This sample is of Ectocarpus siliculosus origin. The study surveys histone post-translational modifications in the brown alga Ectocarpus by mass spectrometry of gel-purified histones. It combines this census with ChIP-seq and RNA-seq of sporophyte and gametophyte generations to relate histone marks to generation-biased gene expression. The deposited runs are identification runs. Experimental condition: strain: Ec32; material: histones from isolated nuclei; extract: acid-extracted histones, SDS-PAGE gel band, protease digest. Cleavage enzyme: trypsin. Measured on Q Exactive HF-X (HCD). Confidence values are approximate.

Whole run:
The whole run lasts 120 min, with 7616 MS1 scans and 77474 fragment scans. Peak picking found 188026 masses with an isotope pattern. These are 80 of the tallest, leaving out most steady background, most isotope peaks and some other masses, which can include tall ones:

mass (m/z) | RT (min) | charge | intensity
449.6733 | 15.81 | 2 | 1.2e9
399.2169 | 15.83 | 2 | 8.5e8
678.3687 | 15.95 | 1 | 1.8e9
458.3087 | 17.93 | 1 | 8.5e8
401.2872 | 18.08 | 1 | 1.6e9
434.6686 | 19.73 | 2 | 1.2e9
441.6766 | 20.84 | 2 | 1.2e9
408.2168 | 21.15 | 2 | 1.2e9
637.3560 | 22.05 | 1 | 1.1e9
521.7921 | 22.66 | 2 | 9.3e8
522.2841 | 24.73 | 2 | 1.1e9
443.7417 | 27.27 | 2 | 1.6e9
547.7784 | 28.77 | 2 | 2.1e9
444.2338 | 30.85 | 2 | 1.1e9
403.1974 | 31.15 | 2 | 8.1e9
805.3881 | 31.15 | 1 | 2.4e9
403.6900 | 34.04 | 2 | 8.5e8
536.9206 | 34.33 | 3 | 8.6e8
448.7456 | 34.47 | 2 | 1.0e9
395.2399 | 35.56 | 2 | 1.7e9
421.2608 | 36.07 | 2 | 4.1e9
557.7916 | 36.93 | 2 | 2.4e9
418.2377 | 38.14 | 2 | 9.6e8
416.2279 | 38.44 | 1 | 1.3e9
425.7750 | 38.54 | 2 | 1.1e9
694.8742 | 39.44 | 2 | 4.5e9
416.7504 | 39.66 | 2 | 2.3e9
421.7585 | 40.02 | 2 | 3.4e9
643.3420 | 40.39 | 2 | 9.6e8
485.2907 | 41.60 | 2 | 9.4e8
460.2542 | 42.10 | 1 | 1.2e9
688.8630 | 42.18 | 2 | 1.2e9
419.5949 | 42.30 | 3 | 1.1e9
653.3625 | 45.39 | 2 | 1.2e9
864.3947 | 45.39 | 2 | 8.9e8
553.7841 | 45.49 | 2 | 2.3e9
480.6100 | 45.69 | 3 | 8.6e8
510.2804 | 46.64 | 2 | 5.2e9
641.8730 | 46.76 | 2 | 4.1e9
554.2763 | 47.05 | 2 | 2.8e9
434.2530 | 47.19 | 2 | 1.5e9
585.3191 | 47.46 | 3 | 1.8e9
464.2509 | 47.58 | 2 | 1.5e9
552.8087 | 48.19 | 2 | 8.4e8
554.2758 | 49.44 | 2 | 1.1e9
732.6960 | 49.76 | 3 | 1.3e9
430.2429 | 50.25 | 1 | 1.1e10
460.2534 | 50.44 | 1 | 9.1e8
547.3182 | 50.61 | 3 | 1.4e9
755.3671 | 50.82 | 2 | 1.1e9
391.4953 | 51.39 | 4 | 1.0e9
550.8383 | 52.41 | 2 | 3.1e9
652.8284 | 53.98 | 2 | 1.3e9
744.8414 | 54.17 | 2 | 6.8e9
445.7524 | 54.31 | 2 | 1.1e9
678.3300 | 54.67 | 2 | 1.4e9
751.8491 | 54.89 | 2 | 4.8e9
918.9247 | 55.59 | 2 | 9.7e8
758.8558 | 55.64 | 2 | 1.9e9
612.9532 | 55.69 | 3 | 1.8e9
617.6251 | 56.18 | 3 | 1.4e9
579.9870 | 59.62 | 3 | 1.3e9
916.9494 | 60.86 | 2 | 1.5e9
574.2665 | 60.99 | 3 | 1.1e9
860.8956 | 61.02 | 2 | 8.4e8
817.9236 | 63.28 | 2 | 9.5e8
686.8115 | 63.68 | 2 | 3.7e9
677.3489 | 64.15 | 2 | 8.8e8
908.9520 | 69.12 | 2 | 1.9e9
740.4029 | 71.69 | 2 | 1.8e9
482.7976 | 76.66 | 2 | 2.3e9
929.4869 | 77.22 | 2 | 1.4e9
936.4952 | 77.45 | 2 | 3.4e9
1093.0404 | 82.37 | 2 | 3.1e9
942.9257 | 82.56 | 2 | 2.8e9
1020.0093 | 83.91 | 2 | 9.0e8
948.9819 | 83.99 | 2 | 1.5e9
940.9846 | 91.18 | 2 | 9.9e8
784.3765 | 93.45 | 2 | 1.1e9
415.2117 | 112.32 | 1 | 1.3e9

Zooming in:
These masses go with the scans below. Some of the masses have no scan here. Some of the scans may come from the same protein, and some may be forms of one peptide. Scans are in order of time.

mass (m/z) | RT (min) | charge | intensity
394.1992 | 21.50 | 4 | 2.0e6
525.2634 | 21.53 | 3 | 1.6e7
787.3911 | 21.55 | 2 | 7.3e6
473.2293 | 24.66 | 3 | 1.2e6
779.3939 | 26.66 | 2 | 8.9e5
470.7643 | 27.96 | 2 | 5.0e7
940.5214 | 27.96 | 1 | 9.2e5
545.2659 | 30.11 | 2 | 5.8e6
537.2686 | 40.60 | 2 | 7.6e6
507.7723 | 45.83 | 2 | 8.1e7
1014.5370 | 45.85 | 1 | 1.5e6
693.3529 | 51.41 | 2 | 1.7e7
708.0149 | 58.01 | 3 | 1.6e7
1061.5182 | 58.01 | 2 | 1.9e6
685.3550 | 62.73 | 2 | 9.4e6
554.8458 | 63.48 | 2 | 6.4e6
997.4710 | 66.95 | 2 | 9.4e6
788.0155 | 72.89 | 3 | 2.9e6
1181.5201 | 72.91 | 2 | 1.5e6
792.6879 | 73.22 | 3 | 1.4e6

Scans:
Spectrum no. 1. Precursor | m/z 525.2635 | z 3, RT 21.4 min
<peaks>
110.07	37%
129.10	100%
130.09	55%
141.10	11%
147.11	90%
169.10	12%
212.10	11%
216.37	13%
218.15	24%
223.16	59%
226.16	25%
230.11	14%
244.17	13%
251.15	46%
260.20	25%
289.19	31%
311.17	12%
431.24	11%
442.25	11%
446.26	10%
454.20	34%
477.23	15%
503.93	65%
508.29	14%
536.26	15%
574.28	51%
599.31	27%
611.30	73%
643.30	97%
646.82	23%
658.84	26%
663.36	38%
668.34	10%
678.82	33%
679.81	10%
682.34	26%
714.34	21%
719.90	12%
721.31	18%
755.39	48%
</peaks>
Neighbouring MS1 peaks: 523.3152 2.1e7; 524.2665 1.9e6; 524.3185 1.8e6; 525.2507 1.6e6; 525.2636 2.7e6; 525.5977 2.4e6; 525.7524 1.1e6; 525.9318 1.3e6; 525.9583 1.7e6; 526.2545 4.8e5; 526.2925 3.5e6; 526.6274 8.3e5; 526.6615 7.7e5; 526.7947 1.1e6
What each peak is: y1 at 147.11; y2 at 218.15; y3 at 289.19; b9++ at 536.26; b11++ at 643.30; b12++ at 678.82; b13++ at 714.34; y1-H2O at 129.10; y1-NH3 at 130.09; prec-CH4SO+++ at 503.93
Call: RGDRDM(ox)QPVVDAAK
Reliability: 90%
Could also be: none close
From: Uncharacterized protein (Esi_0016_0019, D7FLH0)

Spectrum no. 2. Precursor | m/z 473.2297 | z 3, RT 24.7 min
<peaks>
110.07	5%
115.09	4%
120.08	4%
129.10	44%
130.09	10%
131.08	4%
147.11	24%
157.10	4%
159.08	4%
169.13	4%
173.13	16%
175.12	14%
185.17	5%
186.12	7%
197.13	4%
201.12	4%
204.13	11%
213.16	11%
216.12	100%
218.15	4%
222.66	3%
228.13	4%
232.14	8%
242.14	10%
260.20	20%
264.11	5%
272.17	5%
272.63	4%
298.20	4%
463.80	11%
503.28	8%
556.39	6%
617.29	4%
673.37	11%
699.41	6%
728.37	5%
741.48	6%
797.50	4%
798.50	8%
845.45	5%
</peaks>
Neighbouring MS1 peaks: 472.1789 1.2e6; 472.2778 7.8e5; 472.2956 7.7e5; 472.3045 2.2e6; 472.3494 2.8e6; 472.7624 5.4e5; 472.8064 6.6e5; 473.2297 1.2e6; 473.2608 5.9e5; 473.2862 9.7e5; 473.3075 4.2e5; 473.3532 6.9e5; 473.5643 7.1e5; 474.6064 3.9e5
What each peak is: y1 at 147.11; y2 at 218.15; y5 at 503.28; y7 at 699.41; y1-H2O at 129.10; y1-NH3 at 130.09; y2-NH3 at 201.12
Call: GDRDM(ox)QPVVDAAK
Reliability: 90%
Could also be: none close
From: Uncharacterized protein (Esi_0016_0019, D7FLH0)

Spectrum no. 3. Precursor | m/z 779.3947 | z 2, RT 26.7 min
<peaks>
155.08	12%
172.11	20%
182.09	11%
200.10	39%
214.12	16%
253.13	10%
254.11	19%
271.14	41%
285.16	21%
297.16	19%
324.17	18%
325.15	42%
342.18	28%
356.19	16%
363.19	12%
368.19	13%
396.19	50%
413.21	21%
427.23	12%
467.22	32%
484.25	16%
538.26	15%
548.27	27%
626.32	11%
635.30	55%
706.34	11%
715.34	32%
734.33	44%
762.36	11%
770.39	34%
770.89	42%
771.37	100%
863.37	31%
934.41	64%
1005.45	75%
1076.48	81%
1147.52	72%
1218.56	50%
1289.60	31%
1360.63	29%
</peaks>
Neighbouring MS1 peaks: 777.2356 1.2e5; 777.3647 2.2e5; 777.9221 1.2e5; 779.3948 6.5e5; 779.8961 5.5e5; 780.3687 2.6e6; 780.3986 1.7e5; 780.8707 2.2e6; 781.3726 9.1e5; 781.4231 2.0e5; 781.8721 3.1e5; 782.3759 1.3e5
What each peak is: b11++ at 635.30; b13++ at 706.34; prec-H2O++ at 770.39; prec-NH3++ at 770.89
Call: RGDRDMQPVVDAAK
Reliability: 60%
Could also be: anything else - 40%
From: Uncharacterized protein (Esi_0016_0019, D7FLH0), if the peptide is right
Likely interfering peptide: QAAAAAAAAEGEGGASEK (2+, m/z 780.37): b2 at 200.10; b3 at 271.14; b4 at 342.18; y3 at 363.19; b5 at 413.21; b6 at 484.25; y6 at 548.27; y8 at 734.33; y9 at 863.37; y10 at 934.41; y11 at 1005.45; y12 at 1076.48; y13 at 1147.52; y14 at 1218.56; y15 at 1289.60; y16 at 1360.63

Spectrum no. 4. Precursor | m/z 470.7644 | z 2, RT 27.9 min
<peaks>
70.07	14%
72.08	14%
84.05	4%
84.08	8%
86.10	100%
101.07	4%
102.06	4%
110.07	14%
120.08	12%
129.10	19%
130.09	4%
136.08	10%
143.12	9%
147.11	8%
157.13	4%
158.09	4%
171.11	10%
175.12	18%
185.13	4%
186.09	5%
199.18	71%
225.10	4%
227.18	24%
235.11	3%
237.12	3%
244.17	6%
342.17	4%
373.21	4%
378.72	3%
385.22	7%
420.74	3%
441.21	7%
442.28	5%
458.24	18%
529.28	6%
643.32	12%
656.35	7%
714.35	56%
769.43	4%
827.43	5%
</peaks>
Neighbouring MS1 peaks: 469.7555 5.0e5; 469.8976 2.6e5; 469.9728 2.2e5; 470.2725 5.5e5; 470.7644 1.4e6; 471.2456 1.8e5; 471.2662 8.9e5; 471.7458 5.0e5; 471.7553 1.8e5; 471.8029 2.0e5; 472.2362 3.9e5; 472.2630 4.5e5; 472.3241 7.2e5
What each peak is: y1 at 175.12; y4 at 458.24; y5 at 529.28; y6 at 643.32; y7 at 714.35; y8 at 827.43; b2 at 227.18; y1-NH3 at 158.09; y4-NH3 at 441.21; a2 at 199.18; int(IA-CO) at 157.13; int(IA) at 185.13; int(AN) at 186.09; immonium P at 70.07; immonium E-H2O at 84.05; immonium L/I at 86.10; immonium E at 102.06
Call: IIANAPGER
Reliability: 95%
Could also be: none close
From: Uncharacterized protein (Esi_0016_0019, D7FLH0)

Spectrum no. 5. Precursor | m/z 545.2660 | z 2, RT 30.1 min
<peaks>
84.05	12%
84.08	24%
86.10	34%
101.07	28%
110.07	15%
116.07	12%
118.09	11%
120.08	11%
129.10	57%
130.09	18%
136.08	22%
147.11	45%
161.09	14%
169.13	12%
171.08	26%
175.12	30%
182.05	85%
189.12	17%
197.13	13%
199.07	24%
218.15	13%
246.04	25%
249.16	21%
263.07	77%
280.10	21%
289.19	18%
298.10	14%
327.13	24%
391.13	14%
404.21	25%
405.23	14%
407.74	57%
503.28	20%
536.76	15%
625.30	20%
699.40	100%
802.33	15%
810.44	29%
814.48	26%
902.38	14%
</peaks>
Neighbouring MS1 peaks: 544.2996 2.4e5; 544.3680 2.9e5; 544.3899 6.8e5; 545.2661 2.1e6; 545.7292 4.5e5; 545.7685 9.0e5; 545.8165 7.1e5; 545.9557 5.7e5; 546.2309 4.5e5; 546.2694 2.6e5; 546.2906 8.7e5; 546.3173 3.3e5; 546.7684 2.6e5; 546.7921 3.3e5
Against scan 2, the neutral mass is about 328.15 Da lighter. Recurring here: that scan's y1, y2, y5 and y7.
What each peak is: y1 at 147.11; y2 at 218.15; y3 at 289.19; y4 at 404.21; y5 at 503.28; y7 at 699.40; b2 at 263.07; b3 at 391.13; y1-H2O at 129.10; y1-NH3 at 130.09; y8-NH3 at 810.44; y8-H2O++ at 405.23; b2-CH4SO at 199.07; b3-CH4SO at 327.13; immonium Q-NH3 at 84.05; immonium K-NH3 at 84.08; immonium Q at 101.07
Call: DM(ox)QPVVDAAK
Reliability: 99%
Could also be: none close
From: Uncharacterized protein (Esi_0016_0019, D7FLH0)

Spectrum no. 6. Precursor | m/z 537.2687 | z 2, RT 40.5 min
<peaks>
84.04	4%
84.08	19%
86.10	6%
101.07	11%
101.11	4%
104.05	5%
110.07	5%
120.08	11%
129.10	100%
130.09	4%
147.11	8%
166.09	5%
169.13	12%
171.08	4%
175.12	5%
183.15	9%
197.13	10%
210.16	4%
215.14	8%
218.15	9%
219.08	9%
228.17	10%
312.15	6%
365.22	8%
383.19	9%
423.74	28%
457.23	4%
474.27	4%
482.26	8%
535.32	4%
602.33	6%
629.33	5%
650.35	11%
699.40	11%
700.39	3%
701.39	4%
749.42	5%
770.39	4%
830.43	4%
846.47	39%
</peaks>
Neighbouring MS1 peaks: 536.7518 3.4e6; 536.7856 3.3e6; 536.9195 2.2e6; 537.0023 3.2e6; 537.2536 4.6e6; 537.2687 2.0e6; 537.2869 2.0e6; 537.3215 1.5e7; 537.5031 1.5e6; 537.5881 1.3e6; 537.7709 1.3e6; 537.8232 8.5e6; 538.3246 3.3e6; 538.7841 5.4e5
Compared with scan 5, this peptide measures about 15.99 Da lighter. The peaks in common include scan 5's y1, y2 and y7.
What each peak is: y1 at 147.11; y2 at 218.15; y7 at 699.40; y1-H2O at 129.10; y1-NH3 at 130.09; a2 at 219.08; immonium Q-NH3 at 84.04; immonium K-NH3 at 84.08; immonium Q at 101.07; immonium K at 101.11; immonium M at 104.05
Call: DMQPVVDAAK
Reliability: 90%
Could also be: none close
From: Uncharacterized protein (Esi_0016_0019, D7FLH0)

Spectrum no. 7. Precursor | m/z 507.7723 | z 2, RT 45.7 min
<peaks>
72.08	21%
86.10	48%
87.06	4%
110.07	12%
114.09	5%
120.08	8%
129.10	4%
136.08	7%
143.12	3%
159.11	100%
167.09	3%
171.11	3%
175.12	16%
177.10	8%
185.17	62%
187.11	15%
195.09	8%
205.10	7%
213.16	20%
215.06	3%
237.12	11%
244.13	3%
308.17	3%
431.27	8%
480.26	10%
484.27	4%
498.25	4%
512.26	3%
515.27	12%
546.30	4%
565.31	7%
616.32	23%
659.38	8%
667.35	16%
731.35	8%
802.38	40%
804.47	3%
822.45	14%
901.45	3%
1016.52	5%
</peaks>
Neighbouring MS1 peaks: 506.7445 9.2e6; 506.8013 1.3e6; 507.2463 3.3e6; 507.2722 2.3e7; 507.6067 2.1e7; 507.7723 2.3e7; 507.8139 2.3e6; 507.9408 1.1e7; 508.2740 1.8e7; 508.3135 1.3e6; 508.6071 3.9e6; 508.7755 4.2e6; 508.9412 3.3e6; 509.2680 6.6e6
What each peak is: y1 at 175.12; y4 at 515.27; y5 at 616.32; y6 at 731.35; y7 at 802.38; y8 at 901.45; b2 at 213.16; y4-NH3 at 498.25; a2 at 185.17; int(VA-CO) at 143.12; int(VA) at 171.11; immonium V at 72.08; immonium L/I at 86.10
Call: LVADTPGWR
Reliability: 99%
Could also be: none close
From: Uncharacterized protein (Esi_0016_0019, D7FLH0)
Likely interfering peptide: SVGFIGHYLDQKR (3+, m/z 507.27): b2 at 187.11; b3 at 244.13; y3 at 431.27; y4 at 546.30; y5 at 659.38; y6 at 822.45; y8 at 1016.52

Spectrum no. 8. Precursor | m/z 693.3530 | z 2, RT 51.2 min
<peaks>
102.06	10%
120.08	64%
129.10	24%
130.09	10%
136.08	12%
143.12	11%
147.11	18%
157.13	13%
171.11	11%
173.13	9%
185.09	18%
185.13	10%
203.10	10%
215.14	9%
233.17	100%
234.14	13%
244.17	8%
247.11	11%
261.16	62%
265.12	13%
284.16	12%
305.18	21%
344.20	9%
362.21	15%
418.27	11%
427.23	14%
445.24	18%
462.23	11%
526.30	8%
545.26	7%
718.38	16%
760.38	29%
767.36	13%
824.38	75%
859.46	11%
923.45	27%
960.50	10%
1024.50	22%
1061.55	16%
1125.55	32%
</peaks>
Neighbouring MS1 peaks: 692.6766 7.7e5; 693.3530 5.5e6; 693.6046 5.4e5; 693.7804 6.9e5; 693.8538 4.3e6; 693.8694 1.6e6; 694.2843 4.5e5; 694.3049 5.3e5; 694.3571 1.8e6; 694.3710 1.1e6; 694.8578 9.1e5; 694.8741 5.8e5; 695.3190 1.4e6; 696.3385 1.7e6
What each peak is: y1 at 147.11; y2 at 234.14; y3 at 305.18; y4 at 418.27; y7 at 767.36; y8 at 824.38; y9 at 923.45; y9++ at 462.23; y10 at 1024.50; y11 at 1125.55; b2 at 261.16; b3 at 362.21; y1-H2O at 129.10; y1-NH3 at 130.09; y8-CH4SO at 760.38; y9-CH4SO at 859.46; y10-CH4SO at 960.50; y11-CH4SO at 1061.55; b3-H2O at 344.20; b4-H2O at 445.24; a2 at 233.17; int(IA-CO) at 157.13; int(TT-H2O) at 185.09; int(IA) at 185.13; int(TT) at 203.10; int(LT) at 215.14; immonium F at 120.08
Call: FLTTVGSM(ox)DIASK
Reliability: 99%
Could also be: none close
From: Uncharacterized protein (Esi_0016_0019, D7FLH0)

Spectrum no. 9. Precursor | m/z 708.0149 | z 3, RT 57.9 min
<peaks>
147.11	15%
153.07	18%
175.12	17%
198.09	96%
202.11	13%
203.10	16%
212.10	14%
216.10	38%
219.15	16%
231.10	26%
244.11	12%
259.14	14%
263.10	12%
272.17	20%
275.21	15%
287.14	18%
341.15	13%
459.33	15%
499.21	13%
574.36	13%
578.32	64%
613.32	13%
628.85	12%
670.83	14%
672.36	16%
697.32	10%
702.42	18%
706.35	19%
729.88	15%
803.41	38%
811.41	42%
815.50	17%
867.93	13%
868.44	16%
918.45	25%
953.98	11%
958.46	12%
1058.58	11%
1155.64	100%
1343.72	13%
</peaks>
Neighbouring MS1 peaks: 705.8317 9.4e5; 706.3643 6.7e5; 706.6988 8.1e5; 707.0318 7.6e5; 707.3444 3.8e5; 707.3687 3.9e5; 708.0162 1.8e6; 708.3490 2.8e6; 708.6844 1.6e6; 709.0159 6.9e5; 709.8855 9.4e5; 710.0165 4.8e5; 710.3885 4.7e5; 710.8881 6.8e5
What each peak is: y1 at 147.11; y2 at 275.21; y4 at 459.33; y6 at 702.42; y7 at 815.50; y9 at 1058.58; y10 at 1155.64; y10++ at 578.32; y11++ at 628.85; y12 at 1343.72; y12++ at 672.36; y13++ at 729.88; y14++ at 803.41; y15++ at 867.93; y16++ at 918.45; y17++ at 953.98; b3 at 216.10; b4 at 287.14; b3-H2O at 198.09; b6-H2O at 499.21; a4 at 259.14; int(TE-CO) at 203.10; int(PN) at 212.10; int(TE) at 231.10; int(FD) at 263.10; int(PNE) at 341.15; int(PNELQD) at 697.32; y15++ 13C at 868.44
Call: GSAATEFDSTPNELQDALKK
Reliability: 99%
Could also be: none close
From: Uncharacterized protein (Esi_0016_0019, D7FLH0)

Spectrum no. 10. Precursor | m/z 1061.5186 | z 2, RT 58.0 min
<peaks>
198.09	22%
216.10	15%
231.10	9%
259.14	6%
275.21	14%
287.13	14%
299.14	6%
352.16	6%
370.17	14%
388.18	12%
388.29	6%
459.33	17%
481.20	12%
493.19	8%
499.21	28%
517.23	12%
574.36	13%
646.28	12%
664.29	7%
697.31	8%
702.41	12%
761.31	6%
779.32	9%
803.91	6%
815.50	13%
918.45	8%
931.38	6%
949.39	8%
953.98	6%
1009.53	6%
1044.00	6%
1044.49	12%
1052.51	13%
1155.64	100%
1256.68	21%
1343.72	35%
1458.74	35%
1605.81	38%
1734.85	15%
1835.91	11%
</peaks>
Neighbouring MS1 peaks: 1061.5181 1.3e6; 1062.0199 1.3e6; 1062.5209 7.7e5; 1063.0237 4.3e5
Same neutral mass as scan 9, at another charge and at about the same time. Recurring here: scan 9's y2, y4, y6, y7, y10, y12, y16++ and y17++.
What each peak is: y2 at 275.21; y3 at 388.29; y4 at 459.33; y5 at 574.36; y6 at 702.41; y7 at 815.50; y10 at 1155.64; y11 at 1256.68; y12 at 1343.72; y13 at 1458.74; y14 at 1605.81; y15 at 1734.85; y16 at 1835.91; y16++ at 918.45; y17++ at 953.98; b3 at 216.10; b4 at 287.13; b5 at 388.18; b6 at 517.23; b7 at 664.29; b8 at 779.32; b3-H2O at 198.09; b5-H2O at 370.17; b6-H2O at 499.21; b7-H2O at 646.28; b8-H2O at 761.31; b10-H2O at 949.39; a4 at 259.14; prec-H2O++ at 1052.51; int(TE) at 231.10; int(TEFD) at 493.19; int(PNELQD) at 697.31
Call: GSAATEFDSTPNELQDALKK
Reliability: 99%
Could also be: none close
From: Uncharacterized protein (Esi_0016_0019, D7FLH0)

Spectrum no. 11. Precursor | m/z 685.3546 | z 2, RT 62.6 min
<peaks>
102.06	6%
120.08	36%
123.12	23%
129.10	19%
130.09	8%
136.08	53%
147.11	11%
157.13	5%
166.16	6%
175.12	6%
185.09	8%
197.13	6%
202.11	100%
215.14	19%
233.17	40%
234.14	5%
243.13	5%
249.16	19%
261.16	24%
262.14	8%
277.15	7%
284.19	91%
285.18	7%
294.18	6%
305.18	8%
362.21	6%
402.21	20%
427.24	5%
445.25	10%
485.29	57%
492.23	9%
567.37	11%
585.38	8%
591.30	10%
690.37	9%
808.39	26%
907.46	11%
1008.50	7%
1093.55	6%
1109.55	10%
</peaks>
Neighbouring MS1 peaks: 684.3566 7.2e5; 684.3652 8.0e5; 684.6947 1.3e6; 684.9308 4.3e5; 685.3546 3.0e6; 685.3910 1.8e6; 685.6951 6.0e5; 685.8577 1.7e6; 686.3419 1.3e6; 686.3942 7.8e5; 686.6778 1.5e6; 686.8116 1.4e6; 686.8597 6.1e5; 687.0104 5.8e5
Relative to scan 8, this peptide measures about 16.00 Da lighter. The peaks in common include that scan's b2, b3, y1, y2 and y3. Moved by the same mass: that scan's y8 to 808.39, y9 to 907.46, y10 to 1008.50, y11 to 1109.55.
What each peak is: y1 at 147.11; y2 at 234.14; y3 at 305.18; y8 at 808.39; y9 at 907.46; y10 at 1008.50; y11 at 1109.55; b2 at 261.16; b3 at 362.21; y1-H2O at 129.10; y1-NH3 at 130.09; a2 at 233.17; immonium F at 120.08
Call: FLTTVGSMDIASK
Reliability: 99%
Could also be: none close
From: Uncharacterized protein (Esi_0016_0019, D7FLH0)

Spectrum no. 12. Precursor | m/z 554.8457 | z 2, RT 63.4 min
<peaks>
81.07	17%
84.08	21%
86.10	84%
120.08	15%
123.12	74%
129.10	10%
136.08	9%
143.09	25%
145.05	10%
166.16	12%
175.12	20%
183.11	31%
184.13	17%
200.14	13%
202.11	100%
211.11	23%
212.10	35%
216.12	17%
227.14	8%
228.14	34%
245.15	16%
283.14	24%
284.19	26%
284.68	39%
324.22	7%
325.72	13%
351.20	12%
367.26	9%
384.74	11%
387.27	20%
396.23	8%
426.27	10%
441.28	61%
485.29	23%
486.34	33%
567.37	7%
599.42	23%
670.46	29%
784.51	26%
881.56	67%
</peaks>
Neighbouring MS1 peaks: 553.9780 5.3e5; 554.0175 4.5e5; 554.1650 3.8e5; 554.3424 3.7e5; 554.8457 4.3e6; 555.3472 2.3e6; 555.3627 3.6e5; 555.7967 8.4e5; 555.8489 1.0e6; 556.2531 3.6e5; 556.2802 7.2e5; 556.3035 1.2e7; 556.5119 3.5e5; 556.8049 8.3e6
What each peak is: y1 at 175.12; y3 at 387.27; y4 at 486.34; y5 at 599.42; y6 at 670.46; y7 at 784.51; y8 at 881.56; y8++ at 441.28; b2 at 228.14; b2-NH3 at 211.11; a2 at 200.14; int(NP) at 212.10; int(PNA) at 283.14; int(PNAL) at 396.23; immonium L/I at 86.10
Call: LNPNALVVLR
Reliability: 99%
Could also be: none close
From: Uncharacterized protein (Esi_0016_0019, D7FLH0)

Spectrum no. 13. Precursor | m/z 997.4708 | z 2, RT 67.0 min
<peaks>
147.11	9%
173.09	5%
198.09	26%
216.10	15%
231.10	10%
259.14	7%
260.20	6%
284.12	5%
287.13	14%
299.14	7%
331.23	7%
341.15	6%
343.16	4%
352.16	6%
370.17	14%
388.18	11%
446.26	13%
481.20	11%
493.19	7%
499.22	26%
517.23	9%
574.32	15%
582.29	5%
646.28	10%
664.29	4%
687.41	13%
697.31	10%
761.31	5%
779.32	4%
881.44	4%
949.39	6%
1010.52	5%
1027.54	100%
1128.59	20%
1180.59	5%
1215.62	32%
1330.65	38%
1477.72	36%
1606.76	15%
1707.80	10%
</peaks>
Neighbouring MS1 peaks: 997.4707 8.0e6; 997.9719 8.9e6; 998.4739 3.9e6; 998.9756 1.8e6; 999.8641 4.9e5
Relative to scan 10, this peptide measures about 128.10 Da lighter. The peaks in common include scan 10's b3, b4, b5, b6, b7 and b8. Shifted by that mass: that scan's y2 to 147.11 (y1 here), y3 to 260.20 (y2 here), y4 to 331.23 (y3 here), y5 to 446.26 (y4 here), y6 to 574.32 (y5 here).
What each peak is: y1 at 147.11; y2 at 260.20; y3 at 331.23; y4 at 446.26; y5 at 574.32; y6 at 687.41; y9 at 1027.54; y10 at 1128.59; y11 at 1215.62; y12 at 1330.65; y13 at 1477.72; y14 at 1606.76; y15 at 1707.80; b3 at 216.10; b4 at 287.13; b5 at 388.18; b6 at 517.23; b7 at 664.29; b8 at 779.32; y9-NH3 at 1010.52; b3-H2O at 198.09; b5-H2O at 370.17; b6-H2O at 499.22; b7-H2O at 646.28; b8-H2O at 761.31; b10-H2O at 949.39; a4 at 259.14; int(AT) at 173.09; int(TE) at 231.10; int(PNE) at 341.15; int(TEFD) at 493.19; int(PNELQ) at 582.29; int(PNELQD) at 697.31
Call: GSAATEFDSTPNELQDALK
Reliability: 99%
Could also be: none close
From: Uncharacterized protein (Esi_0016_0019, D7FLH0)

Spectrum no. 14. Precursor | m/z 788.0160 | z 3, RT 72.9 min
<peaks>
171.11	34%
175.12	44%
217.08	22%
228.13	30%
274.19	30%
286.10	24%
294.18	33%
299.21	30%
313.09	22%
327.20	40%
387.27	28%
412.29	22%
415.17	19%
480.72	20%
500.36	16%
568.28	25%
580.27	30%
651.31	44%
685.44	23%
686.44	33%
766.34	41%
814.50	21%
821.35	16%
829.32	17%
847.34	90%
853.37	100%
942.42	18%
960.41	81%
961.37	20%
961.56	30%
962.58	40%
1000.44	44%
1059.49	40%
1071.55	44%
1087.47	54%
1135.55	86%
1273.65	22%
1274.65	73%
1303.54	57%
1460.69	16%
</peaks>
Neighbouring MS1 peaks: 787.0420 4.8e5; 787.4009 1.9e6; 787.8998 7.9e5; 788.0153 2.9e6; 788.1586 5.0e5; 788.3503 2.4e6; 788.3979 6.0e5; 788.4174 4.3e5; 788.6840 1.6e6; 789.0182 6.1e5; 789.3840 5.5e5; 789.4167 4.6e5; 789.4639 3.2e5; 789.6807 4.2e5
What each peak is: y2 at 294.18; y5 at 580.27; y6 at 651.31; y7 at 766.34; y8 at 853.37; y9 at 1000.44; y10 at 1087.47; y12 at 1303.54; b7 at 847.34; b9 at 1059.49; b8-H2O at 942.42; a2 at 171.11; int(SE) at 217.08
Call: TPLC(cam)C(cam)SQLVSESFSDAGNDFK
Reliability: 99%
Could also be: none close
From: Uncharacterized protein (Esi_0016_0019, D7FLH0)

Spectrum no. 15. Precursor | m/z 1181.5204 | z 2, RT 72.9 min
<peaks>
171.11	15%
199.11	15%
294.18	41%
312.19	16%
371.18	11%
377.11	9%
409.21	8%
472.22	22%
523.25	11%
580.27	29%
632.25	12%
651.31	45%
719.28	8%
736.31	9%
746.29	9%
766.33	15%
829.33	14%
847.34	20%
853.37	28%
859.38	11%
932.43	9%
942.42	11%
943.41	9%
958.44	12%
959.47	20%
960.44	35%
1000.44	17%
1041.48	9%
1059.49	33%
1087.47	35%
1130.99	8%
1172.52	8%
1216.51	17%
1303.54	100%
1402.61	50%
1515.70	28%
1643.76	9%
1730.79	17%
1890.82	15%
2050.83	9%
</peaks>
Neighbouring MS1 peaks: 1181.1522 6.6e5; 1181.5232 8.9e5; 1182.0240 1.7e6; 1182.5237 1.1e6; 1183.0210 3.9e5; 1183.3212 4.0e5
The same neutral mass as scan 14, at another charge and at about the same time. Shared peaks include scan 14's y2, y5, y6, y7, y8, y9, y10 and y12.
What each peak is: y2 at 294.18; y3 at 409.21; y4 at 523.25; y5 at 580.27; y6 at 651.31; y7 at 766.33; y8 at 853.37; y9 at 1000.44; y10 at 1087.47; y11 at 1216.51; y12 at 1303.54; y13 at 1402.61; y14 at 1515.70; y15 at 1643.76; y16 at 1730.79; y17 at 1890.82; y20++ at 1130.99; b2 at 199.11; b3 at 312.19; b4 at 472.22; b5 at 632.25; b6 at 719.28; b7 at 847.34; b9 at 1059.49; b7-H2O at 829.33; b8-H2O at 942.42; b8-NH3 at 943.41; b9-H2O at 1041.48; a2 at 171.11; prec-H2O++ at 1172.52; int(PLC(cam)) at 371.18; int(PLC(cam)C(cam)SQ) at 746.29
Call: TPLC(cam)C(cam)SQLVSESFSDAGNDFK
Reliability: 99%
Could also be: none close
From: Uncharacterized protein (Esi_0016_0019, D7FLH0)

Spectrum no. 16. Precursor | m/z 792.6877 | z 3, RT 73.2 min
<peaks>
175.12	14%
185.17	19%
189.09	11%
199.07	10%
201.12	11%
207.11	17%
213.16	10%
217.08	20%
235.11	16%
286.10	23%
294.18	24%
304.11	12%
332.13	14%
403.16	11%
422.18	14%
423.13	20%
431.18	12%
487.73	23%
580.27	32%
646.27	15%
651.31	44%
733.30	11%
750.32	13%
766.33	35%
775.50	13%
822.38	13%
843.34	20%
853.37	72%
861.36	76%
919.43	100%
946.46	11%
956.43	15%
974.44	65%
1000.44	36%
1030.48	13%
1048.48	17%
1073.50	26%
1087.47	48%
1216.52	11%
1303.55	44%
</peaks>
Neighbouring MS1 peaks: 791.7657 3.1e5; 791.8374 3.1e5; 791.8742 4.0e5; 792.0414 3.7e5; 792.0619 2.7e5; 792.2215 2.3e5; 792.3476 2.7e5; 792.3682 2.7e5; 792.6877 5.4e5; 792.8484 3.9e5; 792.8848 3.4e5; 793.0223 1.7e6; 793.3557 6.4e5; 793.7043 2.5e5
Relative to scan 15, this peptide measures about 14.02 Da heavier. Recurring here: that scan's y5, y6, y7, y8, y9, y10, y11 and y12. Shifted by that mass: scan 15's b5 to 646.27, b6 to 733.30, b7 to 861.36, b9 to 1073.50.
What each peak is: y2 at 294.18; y5 at 580.27; y6 at 651.31; y7 at 766.33; y8 at 853.37; y9 at 1000.44; y10 at 1087.47; y11 at 1216.52; y12 at 1303.55; y15++ at 822.38; b5 at 646.27; b6 at 733.30; b7 at 861.36; b8 at 974.44; b9 at 1073.50; b7-H2O at 843.34; b8-H2O at 956.43; a8 at 946.46; int(LV-CO) at 185.17; int(SE-CO) at 189.09; int(SE-H2O) at 199.07; int(SF-CO) at 207.11; int(LV) at 213.16; int(SE) at 217.08; int(SF) at 235.11; int(SES-H2O) at 286.10; int(SES) at 304.11
Call: TPLC(pam)C(cam)SQLVSESFSDAGNDFK
Reliability: 70%
Could also be: anything else - 30%
From: Uncharacterized protein (Esi_0016_0019, D7FLH0), if the peptide is right

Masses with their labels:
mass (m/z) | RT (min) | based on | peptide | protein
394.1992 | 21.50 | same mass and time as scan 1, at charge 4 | RGDRDM(ox)QPVVDAAK | Uncharacterized protein (D7FLH0)
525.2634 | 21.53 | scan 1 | RGDRDM(ox)QPVVDAAK | Uncharacterized protein (D7FLH0)
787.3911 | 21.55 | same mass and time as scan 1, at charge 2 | RGDRDM(ox)QPVVDAAK | Uncharacterized protein (D7FLH0)
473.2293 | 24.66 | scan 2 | GDRDM(ox)QPVVDAAK | Uncharacterized protein (D7FLH0)
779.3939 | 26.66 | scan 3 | RGDRDMQPVVDAAK (uncertain) | Uncharacterized protein (D7FLH0), if the peptide is right
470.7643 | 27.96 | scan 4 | IIANAPGER | Uncharacterized protein (D7FLH0)
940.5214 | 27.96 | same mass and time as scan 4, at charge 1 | IIANAPGER | Uncharacterized protein (D7FLH0)
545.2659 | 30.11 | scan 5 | DM(ox)QPVVDAAK | Uncharacterized protein (D7FLH0)
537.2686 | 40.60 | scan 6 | DMQPVVDAAK | Uncharacterized protein (D7FLH0)
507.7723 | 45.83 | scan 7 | LVADTPGWR | Uncharacterized protein (D7FLH0)
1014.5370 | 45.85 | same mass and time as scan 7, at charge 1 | LVADTPGWR | Uncharacterized protein (D7FLH0)
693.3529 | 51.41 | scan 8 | FLTTVGSM(ox)DIASK | Uncharacterized protein (D7FLH0)
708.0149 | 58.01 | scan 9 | GSAATEFDSTPNELQDALKK | Uncharacterized protein (D7FLH0)
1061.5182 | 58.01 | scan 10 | GSAATEFDSTPNELQDALKK | Uncharacterized protein (D7FLH0)
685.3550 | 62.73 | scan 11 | FLTTVGSMDIASK | Uncharacterized protein (D7FLH0)
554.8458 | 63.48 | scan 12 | LNPNALVVLR | Uncharacterized protein (D7FLH0)
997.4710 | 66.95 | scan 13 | GSAATEFDSTPNELQDALK | Uncharacterized protein (D7FLH0)
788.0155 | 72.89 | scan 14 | TPLC(cam)C(cam)SQLVSESFSDAGNDFK | Uncharacterized protein (D7FLH0)
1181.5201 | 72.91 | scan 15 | TPLC(cam)C(cam)SQLVSESFSDAGNDFK | Uncharacterized protein (D7FLH0)
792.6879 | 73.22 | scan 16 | TPLC(pam)C(cam)SQLVSESFSDAGNDFK (uncertain) | Uncharacterized protein (D7FLH0), if the peptide is right

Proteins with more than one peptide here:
- Scans 1, 2, 4, 5, 6, 7, 8, 9, 10, 11, 12, 13, 14 and 15: 10 peptides of Uncharacterized protein (Esi_0016_0019, D7FLH0). These scans cover residues 193-206, 238-247, 265-285, 291-299 and 308-349 of its 446 residues. Scans 3 and 16 may belong here too.